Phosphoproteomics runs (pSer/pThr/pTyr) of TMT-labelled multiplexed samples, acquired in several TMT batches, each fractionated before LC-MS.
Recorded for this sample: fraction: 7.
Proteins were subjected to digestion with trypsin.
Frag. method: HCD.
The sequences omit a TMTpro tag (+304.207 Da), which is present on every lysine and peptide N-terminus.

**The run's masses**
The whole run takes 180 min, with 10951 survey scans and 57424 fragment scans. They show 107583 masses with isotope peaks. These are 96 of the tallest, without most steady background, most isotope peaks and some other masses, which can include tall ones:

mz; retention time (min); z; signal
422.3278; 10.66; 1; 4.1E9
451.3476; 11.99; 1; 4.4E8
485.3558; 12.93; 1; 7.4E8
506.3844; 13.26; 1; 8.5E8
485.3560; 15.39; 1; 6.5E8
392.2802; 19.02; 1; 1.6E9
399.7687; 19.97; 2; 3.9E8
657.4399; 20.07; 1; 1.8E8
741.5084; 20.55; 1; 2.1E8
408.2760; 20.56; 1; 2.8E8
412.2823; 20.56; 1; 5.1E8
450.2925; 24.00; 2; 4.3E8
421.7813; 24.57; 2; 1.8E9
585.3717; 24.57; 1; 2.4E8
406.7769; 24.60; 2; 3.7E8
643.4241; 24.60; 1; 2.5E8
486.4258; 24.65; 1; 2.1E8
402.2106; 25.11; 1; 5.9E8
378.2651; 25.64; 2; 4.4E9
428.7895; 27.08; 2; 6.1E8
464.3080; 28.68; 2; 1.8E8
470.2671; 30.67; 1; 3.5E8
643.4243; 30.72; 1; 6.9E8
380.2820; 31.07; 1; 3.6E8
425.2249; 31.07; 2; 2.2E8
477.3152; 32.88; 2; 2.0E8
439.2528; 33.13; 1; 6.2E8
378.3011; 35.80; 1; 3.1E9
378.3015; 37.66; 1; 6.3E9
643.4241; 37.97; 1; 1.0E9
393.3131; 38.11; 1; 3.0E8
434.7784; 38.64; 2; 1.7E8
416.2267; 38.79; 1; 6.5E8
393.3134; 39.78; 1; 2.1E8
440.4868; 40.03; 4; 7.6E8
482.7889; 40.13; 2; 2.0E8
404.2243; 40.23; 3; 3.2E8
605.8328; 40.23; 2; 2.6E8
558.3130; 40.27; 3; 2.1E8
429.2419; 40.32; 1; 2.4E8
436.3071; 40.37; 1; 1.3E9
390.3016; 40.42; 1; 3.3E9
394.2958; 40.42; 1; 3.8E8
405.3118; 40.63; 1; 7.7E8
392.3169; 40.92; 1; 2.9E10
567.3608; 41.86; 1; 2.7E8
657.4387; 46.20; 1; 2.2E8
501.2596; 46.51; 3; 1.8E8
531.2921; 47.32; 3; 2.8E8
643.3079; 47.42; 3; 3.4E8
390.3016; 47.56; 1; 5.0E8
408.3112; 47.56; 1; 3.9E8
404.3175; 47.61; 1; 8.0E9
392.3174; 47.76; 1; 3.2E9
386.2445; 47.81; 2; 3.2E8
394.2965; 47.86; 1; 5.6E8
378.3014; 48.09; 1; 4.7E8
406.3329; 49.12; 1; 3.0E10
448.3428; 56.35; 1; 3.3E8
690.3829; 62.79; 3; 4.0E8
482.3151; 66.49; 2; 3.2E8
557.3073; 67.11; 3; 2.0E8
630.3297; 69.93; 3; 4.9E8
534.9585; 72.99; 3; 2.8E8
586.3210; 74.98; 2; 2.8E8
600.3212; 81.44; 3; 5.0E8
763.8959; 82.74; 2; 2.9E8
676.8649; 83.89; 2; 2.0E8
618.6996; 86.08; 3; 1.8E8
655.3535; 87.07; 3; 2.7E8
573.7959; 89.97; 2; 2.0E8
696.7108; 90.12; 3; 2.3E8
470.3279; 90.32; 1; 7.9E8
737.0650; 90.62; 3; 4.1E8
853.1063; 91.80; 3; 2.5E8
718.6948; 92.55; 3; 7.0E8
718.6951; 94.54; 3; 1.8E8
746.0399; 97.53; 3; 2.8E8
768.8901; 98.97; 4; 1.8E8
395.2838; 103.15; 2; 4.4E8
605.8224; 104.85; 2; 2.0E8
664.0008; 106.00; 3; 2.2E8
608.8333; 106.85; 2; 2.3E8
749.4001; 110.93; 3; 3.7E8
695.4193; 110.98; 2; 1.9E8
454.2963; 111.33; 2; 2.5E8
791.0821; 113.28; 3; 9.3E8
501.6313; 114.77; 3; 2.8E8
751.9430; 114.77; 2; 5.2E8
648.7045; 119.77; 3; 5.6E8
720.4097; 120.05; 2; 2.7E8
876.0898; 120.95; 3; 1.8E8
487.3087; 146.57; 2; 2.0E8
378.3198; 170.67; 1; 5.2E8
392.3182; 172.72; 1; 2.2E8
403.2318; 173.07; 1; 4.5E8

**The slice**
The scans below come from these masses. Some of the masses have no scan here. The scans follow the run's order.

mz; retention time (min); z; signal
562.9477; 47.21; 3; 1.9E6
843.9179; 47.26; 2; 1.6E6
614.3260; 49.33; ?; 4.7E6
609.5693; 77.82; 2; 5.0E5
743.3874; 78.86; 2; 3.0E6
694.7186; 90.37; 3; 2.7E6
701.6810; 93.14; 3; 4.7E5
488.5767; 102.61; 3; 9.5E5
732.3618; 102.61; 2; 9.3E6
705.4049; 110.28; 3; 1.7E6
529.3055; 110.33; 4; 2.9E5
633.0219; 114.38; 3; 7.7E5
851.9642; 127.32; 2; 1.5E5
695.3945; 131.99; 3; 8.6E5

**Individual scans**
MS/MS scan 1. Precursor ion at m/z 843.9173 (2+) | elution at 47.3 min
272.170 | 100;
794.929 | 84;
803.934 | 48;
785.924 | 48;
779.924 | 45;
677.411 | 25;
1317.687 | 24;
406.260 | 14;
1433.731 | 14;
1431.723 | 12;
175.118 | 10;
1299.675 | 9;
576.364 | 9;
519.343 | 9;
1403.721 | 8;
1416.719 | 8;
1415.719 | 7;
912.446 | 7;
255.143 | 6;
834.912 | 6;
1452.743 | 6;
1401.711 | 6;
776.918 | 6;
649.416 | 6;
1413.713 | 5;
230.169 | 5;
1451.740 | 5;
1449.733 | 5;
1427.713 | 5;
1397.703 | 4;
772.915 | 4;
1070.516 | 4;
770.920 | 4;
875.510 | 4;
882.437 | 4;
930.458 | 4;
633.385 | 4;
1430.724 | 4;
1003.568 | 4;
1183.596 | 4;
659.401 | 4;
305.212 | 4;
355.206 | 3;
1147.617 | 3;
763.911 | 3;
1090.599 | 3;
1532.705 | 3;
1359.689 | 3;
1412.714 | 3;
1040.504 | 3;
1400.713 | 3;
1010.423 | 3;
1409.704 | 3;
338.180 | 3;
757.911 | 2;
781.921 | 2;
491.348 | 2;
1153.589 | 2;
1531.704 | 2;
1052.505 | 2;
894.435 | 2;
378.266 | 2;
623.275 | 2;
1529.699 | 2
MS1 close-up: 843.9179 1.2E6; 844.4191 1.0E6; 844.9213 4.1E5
Identified fragments:
175.118: y1 +R
272.170: y2 +P
1010.423: y9
406.260: b1 +T
519.343: b2 +L
576.364: b3 +G
677.411: b4 +T
875.510: b6 +PT
1003.568: b7 +Q
1090.599: b8 +S
1147.617: b9 +G
255.143: y2-NH3
355.206: y3-H3PO4
912.446: y9-H3PO4
1070.516: y11-H3PO4
1183.596: y12-H3PO4
659.401: b4-H2O
1317.687: b11-H3PO4
378.266: a1
491.348: a2
649.416: a4
794.929: precursor-H3PO4(2+)
834.912: precursor-H2O(2+)
305.212: intact tag
Candidate sequences: {"TLGTPTQSGST[Phospho]PR": 0.95}

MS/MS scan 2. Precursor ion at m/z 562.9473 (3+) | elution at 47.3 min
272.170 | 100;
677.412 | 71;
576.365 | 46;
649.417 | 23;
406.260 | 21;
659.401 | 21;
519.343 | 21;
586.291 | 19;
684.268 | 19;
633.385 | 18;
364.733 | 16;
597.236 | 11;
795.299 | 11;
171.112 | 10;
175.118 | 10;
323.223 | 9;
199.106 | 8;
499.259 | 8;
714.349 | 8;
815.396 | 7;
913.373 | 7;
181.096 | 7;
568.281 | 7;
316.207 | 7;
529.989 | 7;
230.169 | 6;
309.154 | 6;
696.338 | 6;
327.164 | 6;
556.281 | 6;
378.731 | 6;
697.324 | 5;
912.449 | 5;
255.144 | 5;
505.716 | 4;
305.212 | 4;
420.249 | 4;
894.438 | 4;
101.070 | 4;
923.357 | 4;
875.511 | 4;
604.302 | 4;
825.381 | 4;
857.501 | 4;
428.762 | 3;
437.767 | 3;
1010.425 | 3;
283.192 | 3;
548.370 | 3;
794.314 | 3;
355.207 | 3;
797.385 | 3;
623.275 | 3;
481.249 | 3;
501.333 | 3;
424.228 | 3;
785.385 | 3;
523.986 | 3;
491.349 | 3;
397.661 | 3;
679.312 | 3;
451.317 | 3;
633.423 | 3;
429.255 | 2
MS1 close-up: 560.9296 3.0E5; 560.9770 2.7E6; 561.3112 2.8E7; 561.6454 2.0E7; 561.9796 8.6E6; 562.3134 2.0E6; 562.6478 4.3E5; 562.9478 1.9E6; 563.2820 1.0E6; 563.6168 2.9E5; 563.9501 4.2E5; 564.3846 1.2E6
The same neutral mass as scan 1, at another charge and at about the same time. Shared peaks include that scan's b1, b2, b3, b4, b6, y1, y2 and y9.
Identified fragments:
175.118: y1 +R
272.170: y2 +P
597.236: y5 +GST[Phospho]
684.268: y6 +S
913.373: y8 +TQ
1010.425: y9 +P
505.716: y9(2+)
406.260: b1 +T
519.343: b2 +L
576.365: b3 +G
677.412: b4 +T
875.511: b6 +PT
255.144: y2-NH3
355.207: y3-H3PO4
499.259: y5-H3PO4
586.291: y6-H3PO4
714.349: y7-H3PO4
794.314: y7-H2O
795.299: y7-NH3
397.661: y7-H2O(2+)
815.396: y8-H3PO4
912.449: y9-H3PO4
501.333: b2-H2O
659.401: b4-H2O
857.501: b6-H2O
491.349: a2
548.370: a3
649.417: a4
171.112: int LG
181.096: int TP-H2O
199.106: int TP
309.154: int PTQ-H2O
327.164: int PTQ
101.070: immonium Q
305.212: intact tag
Candidate sequences: {"TLGTPTQSGST[Phospho]PR": 0.95}

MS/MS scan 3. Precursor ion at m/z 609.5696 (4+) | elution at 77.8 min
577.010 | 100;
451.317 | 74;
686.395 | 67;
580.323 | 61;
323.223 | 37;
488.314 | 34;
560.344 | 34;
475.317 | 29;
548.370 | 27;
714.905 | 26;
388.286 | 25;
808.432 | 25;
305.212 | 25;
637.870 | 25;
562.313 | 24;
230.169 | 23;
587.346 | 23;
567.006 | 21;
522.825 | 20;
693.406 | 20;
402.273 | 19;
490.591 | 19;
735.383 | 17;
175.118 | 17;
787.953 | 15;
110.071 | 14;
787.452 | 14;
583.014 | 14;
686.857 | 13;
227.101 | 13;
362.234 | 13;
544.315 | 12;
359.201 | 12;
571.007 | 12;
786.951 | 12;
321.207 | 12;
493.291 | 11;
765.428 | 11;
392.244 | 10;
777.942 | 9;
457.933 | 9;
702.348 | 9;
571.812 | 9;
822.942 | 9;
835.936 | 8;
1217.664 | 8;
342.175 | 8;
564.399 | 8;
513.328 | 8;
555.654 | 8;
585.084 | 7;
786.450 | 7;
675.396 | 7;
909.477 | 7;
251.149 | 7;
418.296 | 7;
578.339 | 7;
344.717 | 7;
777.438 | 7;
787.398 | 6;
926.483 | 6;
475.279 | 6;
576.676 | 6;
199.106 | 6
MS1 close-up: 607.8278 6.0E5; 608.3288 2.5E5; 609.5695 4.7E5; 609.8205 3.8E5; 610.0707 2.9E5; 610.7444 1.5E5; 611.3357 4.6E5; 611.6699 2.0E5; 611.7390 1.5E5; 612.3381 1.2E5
Identified fragments:
175.118: y1 +R
488.314: y6(2+)
571.812: y7(2+) +S[Phospho]
686.857: y9(2+) +TE
735.383: y10(2+) +P
490.591: y10(3+)
392.244: b1 +S
493.291: b2 +T
580.323: b3 +S
693.406: b4 +I
808.432: b5 +D
909.477: b6 +T
522.825: y7-H3PO4(2+)
587.346: y8-H3PO4(2+)
637.870: y9-H3PO4(2+)
686.395: y10-H3PO4(2+)
714.905: y11-H3PO4(2+)
765.428: y12-H3PO4(2+)
822.942: y13-H3PO4(2+)
475.279: b2-H2O
562.313: b3-H2O
675.396: b4-H2O
199.106: int PT
305.212: intact tag
Candidate sequences: {"STSIDTGPTES[Phospho]PASLKR": 0.98}

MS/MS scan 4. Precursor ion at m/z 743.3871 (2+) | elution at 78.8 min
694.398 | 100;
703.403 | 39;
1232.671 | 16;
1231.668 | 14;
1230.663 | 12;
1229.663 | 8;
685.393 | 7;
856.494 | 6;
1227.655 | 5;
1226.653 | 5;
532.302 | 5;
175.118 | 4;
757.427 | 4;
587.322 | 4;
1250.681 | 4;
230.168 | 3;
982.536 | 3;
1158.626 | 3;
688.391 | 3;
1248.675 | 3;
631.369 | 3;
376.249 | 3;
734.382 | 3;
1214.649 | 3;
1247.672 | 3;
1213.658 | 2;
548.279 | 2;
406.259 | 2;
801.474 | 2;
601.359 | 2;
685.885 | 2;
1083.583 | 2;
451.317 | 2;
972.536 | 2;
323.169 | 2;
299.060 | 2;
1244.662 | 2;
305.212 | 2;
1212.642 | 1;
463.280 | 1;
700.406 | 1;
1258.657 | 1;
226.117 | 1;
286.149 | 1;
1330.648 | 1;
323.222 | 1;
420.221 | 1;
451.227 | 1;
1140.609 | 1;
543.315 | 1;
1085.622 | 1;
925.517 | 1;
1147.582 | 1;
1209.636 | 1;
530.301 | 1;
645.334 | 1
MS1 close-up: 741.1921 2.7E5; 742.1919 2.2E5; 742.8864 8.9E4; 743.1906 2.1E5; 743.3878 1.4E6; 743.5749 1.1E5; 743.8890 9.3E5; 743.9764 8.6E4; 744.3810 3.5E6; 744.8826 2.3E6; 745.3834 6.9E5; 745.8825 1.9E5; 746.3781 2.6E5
Identified fragments:
175.118: y1 +R
530.301: y4 +NLQ
587.322: y5 +G
700.406: y6 +I
757.427: y7 +G
856.494: y8 +V
406.259: b1 +T
463.280: b2 +G
286.149: y2-NH3
925.517: y9-H3PO4
982.536: y10-H3PO4
532.302: b3-H3PO4
631.369: b4-H3PO4
688.391: b5-H3PO4
801.474: b6-H3PO4
972.536: b8-H3PO4
1085.622: b9-H3PO4
694.398: precursor-H3PO4(2+)
734.382: precursor-H2O(2+)
305.212: intact tag
Candidate sequences: {"TGS[Phospho]VGIGNLQR": 0.99}

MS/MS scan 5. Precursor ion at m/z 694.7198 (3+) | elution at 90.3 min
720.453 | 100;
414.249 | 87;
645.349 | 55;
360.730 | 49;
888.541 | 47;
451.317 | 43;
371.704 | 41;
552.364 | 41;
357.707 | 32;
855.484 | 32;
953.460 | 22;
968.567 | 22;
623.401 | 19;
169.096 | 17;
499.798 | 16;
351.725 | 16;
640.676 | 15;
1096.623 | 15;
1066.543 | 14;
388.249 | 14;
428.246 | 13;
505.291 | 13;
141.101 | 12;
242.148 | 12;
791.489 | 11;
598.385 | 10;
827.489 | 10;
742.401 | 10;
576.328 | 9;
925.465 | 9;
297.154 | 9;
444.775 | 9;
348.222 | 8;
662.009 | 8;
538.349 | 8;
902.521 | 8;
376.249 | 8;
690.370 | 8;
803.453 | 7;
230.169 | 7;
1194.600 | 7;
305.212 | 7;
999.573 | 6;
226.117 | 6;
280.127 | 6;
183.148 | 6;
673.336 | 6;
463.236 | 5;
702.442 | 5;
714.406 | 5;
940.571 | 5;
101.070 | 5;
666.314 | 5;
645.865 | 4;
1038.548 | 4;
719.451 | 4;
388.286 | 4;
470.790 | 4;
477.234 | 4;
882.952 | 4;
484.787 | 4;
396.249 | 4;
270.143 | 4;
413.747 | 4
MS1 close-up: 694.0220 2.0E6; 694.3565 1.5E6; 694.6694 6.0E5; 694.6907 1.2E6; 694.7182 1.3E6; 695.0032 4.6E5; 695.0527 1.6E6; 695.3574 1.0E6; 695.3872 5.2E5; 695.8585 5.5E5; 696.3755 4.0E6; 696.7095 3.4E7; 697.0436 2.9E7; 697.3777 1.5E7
Identified fragments:
451.317: y1 +K
552.364: y2 +T
623.401: y3 +A
720.453: y4 +P
360.730: y4(2+)
791.489: y5 +A
396.249: y5(2+)
888.541: y6 +P
444.775: y6(2+)
376.249: b1 +A
505.291: b2 +E
576.328: b3 +A
953.460: b6 +S[Phospho]PI
1066.543: b7 +I
1194.600: b8 +Q
702.442: y4-H2O
351.725: y4-H2O(2+)
999.573: y7-NH3
499.798: y7-H2O(2+)
645.349: b4-H3PO4
742.401: b5-H3PO4
855.484: b6-H3PO4
968.567: b7-H3PO4
1096.623: b8-H3PO4
925.465: a6
1038.548: a7
141.101: int PA-CO
169.096: int PA
226.117: int QP
242.148: int IQ
270.143: int PAT
297.154: int QPA
101.070: immonium Q
305.212: intact tag
Candidate sequences: {"AEAS[Phospho]PIIQPAPATK": 0.99}

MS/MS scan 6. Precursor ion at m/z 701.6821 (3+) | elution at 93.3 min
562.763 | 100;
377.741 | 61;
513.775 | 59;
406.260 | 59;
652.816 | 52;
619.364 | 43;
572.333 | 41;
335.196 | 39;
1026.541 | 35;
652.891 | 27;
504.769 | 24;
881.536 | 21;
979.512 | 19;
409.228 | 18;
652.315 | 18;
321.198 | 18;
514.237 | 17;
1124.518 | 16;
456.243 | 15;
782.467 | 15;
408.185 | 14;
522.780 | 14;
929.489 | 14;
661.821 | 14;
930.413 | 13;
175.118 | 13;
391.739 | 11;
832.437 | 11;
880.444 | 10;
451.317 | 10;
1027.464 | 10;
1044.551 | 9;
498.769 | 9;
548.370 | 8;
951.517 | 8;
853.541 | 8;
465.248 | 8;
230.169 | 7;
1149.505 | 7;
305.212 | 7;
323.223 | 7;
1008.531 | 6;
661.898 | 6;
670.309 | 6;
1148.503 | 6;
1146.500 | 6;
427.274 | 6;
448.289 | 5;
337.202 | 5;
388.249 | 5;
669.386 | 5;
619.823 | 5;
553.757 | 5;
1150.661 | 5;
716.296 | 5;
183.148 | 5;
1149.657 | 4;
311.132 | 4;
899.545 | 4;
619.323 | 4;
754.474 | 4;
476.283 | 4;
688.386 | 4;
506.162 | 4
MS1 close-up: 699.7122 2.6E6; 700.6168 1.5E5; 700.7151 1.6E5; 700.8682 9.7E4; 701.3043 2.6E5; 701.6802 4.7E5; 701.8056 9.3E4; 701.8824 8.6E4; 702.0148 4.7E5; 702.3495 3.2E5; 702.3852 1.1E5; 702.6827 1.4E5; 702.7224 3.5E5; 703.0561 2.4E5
Identified fragments:
175.118: y1 +R
409.228: y3 +PH
619.364: y5 +PL
930.413: y8 +GSS[Phospho]
1027.464: y9 +P
514.237: y9(2+)
1124.518: y10 +P
562.763: y10(2+)
406.260: b1 +T
670.309: b3 +PS[Phospho]
880.444: b5 +PL
979.512: b6 +V
688.386: y6-H3PO4
832.437: y8-H3PO4
929.489: y9-H3PO4
465.248: y9-H3PO4(2+)
1026.541: y10-H3PO4
513.775: y10-H3PO4(2+)
553.757: y10-H2O(2+)
572.333: b3-H3PO4
669.386: b4-H3PO4
782.467: b5-H3PO4
881.536: b6-H3PO4
951.517: a6
506.162: int PPGSS[Phospho]
305.212: intact tag
Candidate sequences: {"TPS[Phospho]PLVPPGSS[Phospho]PLPHR": 0.95}

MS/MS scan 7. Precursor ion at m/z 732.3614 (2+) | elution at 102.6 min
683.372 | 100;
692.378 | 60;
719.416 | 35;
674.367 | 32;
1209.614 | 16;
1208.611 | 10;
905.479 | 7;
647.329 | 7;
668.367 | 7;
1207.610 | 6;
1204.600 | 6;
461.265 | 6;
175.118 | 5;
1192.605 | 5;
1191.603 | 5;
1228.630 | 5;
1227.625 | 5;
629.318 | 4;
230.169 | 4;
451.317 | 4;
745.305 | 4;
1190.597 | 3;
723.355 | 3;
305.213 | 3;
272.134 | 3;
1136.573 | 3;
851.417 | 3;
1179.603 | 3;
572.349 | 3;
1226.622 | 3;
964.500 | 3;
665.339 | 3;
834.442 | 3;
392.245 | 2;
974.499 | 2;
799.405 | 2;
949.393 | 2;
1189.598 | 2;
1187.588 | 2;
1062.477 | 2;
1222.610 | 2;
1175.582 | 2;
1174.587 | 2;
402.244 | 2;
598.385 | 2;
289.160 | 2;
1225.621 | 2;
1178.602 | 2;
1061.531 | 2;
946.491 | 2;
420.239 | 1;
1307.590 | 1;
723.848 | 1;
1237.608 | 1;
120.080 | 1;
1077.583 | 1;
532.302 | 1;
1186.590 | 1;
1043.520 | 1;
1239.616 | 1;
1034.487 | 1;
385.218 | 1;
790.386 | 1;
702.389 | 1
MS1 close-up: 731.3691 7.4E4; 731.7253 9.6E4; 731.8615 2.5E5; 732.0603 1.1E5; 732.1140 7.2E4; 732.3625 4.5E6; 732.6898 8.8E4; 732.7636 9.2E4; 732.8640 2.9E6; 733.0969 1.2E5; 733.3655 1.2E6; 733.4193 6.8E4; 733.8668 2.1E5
Identified fragments:
175.118: y1 +R
289.160: y2 +N
402.244: y3 +L
572.349: y5 +GL
719.416: y6 +F
834.442: y7 +D
905.479: y8 +A
392.245: b1 +S
745.305: b4 +S[Phospho]AD
949.393: b6 +FG
1062.477: b7 +L
272.134: y2-NH3
385.218: y3-NH3
702.389: y6-NH3
974.499: y9-H3PO4
461.265: b2-H3PO4
532.302: b3-H3PO4
647.329: b4-H3PO4
851.417: b6-H3PO4
964.500: b7-H3PO4
1077.583: b8-H3PO4
1034.487: a7
683.372: precursor-H3PO4(2+)
723.355: precursor-H2O(2+)
723.848: precursor-NH3(2+)
120.080: immonium F
305.213: intact tag
Candidate sequences: {"SS[Phospho]ADFGLLNR": 0.98}

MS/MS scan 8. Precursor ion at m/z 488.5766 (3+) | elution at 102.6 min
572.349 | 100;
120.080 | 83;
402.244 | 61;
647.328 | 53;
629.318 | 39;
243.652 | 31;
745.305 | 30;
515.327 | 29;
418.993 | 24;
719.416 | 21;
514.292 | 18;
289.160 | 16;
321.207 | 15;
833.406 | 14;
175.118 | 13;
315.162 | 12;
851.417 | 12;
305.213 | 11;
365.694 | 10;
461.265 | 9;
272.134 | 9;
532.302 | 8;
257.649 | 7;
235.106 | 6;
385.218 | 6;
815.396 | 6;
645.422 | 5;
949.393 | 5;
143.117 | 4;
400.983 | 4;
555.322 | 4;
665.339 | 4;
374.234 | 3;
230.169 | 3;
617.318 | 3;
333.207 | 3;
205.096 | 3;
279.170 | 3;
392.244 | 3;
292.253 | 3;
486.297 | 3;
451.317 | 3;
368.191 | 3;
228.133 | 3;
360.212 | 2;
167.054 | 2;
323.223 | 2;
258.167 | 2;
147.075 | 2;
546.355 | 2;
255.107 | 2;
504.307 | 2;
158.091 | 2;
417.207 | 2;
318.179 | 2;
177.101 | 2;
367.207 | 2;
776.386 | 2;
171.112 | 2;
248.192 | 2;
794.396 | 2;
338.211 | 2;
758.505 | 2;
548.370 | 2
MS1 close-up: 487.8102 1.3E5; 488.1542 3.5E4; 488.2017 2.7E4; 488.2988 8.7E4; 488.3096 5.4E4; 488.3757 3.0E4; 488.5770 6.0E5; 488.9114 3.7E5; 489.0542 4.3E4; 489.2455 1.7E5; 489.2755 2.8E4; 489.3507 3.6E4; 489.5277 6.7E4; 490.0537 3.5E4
The same neutral mass as scan 7, in a different charge state and at about the same time. The peaks in common include scan 7's b1, b4, b6, y1, y2, y3, y5 and y6.
Identified fragments:
175.118: y1 +R
289.160: y2 +N
402.244: y3 +L
515.327: y4 +L
258.167: y4(2+)
572.349: y5 +G
719.416: y6 +F
360.212: y6(2+)
392.244: b1 +S
745.305: b4 +S[Phospho]AD
949.393: b6 +FG
158.091: y1-NH3
272.134: y2-NH3
385.218: y3-NH3
555.322: y5-NH3
461.265: b2-H3PO4
532.302: b3-H3PO4
647.328: b4-H3PO4
794.396: b5-H3PO4
851.417: b6-H3PO4
143.117: int GL-CO
171.112: int GL
177.101: int FG-CO
205.096: int FG
228.133: int LN
318.179: int FGL
120.080: immonium F
305.213: intact tag
Candidate sequences: {"SS[Phospho]ADFGLLNR": 0.95}

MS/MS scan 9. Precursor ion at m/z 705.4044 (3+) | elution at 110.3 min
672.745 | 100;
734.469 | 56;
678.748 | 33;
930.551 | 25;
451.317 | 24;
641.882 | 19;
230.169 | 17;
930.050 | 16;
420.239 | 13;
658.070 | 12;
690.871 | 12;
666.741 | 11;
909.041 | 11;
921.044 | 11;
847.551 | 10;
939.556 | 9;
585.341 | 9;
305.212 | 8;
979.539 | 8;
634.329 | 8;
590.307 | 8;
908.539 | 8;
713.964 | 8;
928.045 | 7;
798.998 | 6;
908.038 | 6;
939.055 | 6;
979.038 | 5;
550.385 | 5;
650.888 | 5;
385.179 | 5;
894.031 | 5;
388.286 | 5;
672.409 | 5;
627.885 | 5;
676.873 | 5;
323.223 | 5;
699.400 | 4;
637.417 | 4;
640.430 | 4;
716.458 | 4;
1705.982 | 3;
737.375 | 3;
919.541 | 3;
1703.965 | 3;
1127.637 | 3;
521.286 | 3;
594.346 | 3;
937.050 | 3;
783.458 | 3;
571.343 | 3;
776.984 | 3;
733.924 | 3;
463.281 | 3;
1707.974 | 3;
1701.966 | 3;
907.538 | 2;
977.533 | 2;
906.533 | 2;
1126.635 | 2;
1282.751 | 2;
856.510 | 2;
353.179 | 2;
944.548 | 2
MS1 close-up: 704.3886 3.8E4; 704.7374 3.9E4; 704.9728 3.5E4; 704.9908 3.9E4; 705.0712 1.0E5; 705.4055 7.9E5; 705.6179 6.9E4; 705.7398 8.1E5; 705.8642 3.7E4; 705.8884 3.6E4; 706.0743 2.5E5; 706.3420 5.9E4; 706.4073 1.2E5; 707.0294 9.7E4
Identified fragments:
451.317: y1 +K
550.385: y2 +V
637.417: y3 +S
734.469: y4 +P
847.551: y5 +L
640.430: y6(2+) +K
713.964: y7(2+) +F
420.239: b1 +D
521.286: b2 +T
634.329: b5(2+) +S[Phospho]FK
690.871: b6(2+) +L
716.458: y4-H2O
798.998: y9-H3PO4(2+)
590.307: b3-H3PO4
737.375: b4-H3PO4
585.341: b5-H3PO4(2+)
1282.751: b6-H3PO4
641.882: b6-H3PO4(2+)
733.924: b8-H3PO4(2+)
783.458: b9-H3PO4(2+)
672.745: precursor-H3PO4(3+)
699.400: precursor-H2O(3+)
305.212: intact tag
Candidate sequences: {"DTS[Phospho]FKLPSVK": 0.98}

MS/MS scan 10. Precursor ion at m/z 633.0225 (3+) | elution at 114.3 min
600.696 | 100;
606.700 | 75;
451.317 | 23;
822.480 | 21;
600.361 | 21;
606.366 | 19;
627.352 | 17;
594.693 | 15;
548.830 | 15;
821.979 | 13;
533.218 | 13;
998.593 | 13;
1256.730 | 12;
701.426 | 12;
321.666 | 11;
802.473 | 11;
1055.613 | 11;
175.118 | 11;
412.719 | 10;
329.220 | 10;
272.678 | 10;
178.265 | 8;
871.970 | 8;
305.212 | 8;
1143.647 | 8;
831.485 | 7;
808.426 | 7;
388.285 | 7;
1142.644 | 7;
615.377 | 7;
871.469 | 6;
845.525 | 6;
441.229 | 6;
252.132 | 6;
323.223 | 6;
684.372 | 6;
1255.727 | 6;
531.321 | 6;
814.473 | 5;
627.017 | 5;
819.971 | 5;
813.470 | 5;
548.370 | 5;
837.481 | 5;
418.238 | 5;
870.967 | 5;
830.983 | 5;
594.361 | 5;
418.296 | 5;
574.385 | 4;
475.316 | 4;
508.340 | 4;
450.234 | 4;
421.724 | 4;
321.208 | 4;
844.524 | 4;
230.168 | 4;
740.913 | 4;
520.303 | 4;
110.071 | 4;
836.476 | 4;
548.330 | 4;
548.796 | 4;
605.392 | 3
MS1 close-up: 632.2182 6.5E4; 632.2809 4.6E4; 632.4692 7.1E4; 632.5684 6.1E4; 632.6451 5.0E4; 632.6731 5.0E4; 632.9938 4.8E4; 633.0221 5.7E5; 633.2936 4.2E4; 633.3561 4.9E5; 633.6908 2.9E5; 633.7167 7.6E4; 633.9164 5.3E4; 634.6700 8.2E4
Identified fragments:
175.118: y1 +R
418.238: y4 +ATA
531.321: y5 +L
701.426: y7 +GL
802.473: y8 +T
998.593: y10 +PV
1055.613: y11 +G
1142.644: y12 +S
1255.727: y13 +L
321.666: b2(2+) +RT[Phospho]
421.724: b4(2+) +LS
450.234: b5(2+) +G
272.678: b2-H3PO4(2+)
329.220: b3-H3PO4(2+)
412.719: b4-H2O(2+)
441.229: b5-H2O(2+)
600.361: precursor-H3PO4(3+)
627.017: precursor-H2O(3+)
305.212: intact tag
1143.647: y12 isotope
Candidate sequences: {"RT[Phospho]LSGPVTGLLATAR": 0.99}

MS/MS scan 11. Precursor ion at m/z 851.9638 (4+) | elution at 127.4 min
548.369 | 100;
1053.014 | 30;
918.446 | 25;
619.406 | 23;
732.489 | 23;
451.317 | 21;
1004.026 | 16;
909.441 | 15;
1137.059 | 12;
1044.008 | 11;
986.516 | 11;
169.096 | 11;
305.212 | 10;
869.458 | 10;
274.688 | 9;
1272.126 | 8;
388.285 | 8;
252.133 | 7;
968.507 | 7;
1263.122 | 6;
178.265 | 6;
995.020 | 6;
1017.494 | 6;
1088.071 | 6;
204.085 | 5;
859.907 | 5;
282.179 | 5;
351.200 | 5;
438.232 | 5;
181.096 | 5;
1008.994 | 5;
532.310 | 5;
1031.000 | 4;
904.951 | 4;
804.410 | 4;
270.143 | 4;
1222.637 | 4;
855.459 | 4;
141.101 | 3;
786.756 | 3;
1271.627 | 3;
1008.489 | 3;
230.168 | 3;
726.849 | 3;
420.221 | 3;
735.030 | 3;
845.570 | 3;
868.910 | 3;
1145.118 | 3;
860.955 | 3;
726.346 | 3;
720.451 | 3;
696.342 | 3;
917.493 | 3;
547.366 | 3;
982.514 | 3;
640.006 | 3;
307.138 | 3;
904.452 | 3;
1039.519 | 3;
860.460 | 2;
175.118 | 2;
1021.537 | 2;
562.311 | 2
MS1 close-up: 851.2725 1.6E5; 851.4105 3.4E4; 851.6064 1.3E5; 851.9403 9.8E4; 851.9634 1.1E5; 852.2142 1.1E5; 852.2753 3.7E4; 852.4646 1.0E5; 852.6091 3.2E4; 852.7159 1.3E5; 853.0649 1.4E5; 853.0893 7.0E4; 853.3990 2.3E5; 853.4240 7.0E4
Identified fragments:
451.317: y1 +K
548.369: y2 +P
274.688: y2(2+)
619.406: y3 +A
732.489: y4 +I
845.570: y5 +I
562.311: b2 +QE
804.410: b5 +GGQ
917.493: b6 +I
726.346: b10(2+)
868.910: b13(2+) +PTS
918.446: b14(2+) +V
1017.494: b16(2+) +PT
1053.014: b17(2+) +A
1137.059: b19(2+) +PA
986.516: b7-H3PO4
859.907: b13-H2O(2+)
869.458: b14-H3PO4(2+)
909.441: b14-H2O(2+)
968.507: b16-H3PO4(2+)
1008.489: b16-H2O(2+)
1004.026: b17-H3PO4(2+)
1044.008: b17-H2O(2+)
1088.071: b19-H3PO4(2+)
1271.627: b22-H2O(2+)
1272.126: b22-NH3(2+)
141.101: int AP-CO
169.096: int AP
252.133: int PTA-H2O
270.143: int PTA
282.179: int PAL
438.232: int PTAPA
305.212: intact tag
726.849: b10(2+) isotope
1008.994: b16-H2O(2+) isotope
Candidate sequences: {"QEGGQIS[Phospho]PNRPTSVPTAPALSSIIAPK": 0.95}

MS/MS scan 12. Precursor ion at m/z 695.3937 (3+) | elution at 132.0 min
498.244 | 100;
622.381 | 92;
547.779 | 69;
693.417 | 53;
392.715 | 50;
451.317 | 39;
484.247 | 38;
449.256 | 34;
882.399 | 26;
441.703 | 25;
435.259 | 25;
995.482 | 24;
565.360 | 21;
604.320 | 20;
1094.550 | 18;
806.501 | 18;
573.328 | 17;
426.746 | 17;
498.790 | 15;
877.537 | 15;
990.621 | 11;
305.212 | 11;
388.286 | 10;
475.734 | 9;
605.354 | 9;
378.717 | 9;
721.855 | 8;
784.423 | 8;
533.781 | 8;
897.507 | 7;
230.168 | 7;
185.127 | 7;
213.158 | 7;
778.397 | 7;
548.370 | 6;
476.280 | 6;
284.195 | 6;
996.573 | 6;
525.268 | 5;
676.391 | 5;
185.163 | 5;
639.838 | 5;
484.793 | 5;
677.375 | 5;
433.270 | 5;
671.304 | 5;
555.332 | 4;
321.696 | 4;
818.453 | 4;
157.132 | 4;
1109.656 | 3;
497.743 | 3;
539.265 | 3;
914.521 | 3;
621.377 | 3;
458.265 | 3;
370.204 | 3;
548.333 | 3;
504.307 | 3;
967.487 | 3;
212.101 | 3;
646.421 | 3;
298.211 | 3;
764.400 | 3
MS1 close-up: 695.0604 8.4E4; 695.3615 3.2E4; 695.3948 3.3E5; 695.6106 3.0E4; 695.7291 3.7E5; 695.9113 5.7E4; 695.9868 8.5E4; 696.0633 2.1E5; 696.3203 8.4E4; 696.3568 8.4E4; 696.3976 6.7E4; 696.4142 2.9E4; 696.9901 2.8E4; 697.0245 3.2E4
Identified fragments:
451.317: y1 +K
565.360: y2 +N
622.381: y3 +G
693.417: y4 +A
806.501: y5 +L
877.537: y6 +A
990.621: y7 +I
433.270: b1 +Q
504.307: b2 +A
671.304: b3 +S[Phospho]
882.399: b5 +PN
995.482: b6 +I
1094.550: b7 +V
548.333: y2-NH3
605.354: y3-NH3
676.391: y4-NH3
573.328: b3-H3PO4
784.423: b5-H3PO4
897.507: b6-H3PO4
996.573: b7-H3PO4
1109.656: b8-H3PO4
967.487: a6
157.132: int IA-CO
185.127: int IA
185.163: int IV-CO
212.101: int PN
213.158: int IV
284.195: int VIA
298.211: int IAL
305.212: intact tag
Candidate sequences: {"QAS[Phospho]PNIVIALAGNK": 0.99}

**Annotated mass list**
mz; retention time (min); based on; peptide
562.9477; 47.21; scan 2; TLGTPTQSGST[Phospho]PR
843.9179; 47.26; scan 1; TLGTPTQSGST[Phospho]PR
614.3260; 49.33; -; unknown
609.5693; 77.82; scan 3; STSIDTGPTES[Phospho]PASLKR
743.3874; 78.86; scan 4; TGS[Phospho]VGIGNLQR
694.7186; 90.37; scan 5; AEAS[Phospho]PIIQPAPATK
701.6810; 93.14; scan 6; TPS[Phospho]PLVPPGSS[Phospho]PLPHR
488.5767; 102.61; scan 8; SS[Phospho]ADFGLLNR
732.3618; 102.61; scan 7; SS[Phospho]ADFGLLNR
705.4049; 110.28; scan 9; DTS[Phospho]FKLPSVK
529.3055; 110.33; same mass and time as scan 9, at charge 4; DTS[Phospho]FKLPSVK
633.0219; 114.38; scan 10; RT[Phospho]LSGPVTGLLATAR
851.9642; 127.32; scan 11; QEGGQIS[Phospho]PNRPTSVPTAPALSSIIAPK
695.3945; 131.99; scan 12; QAS[Phospho]PNIVIALAGNK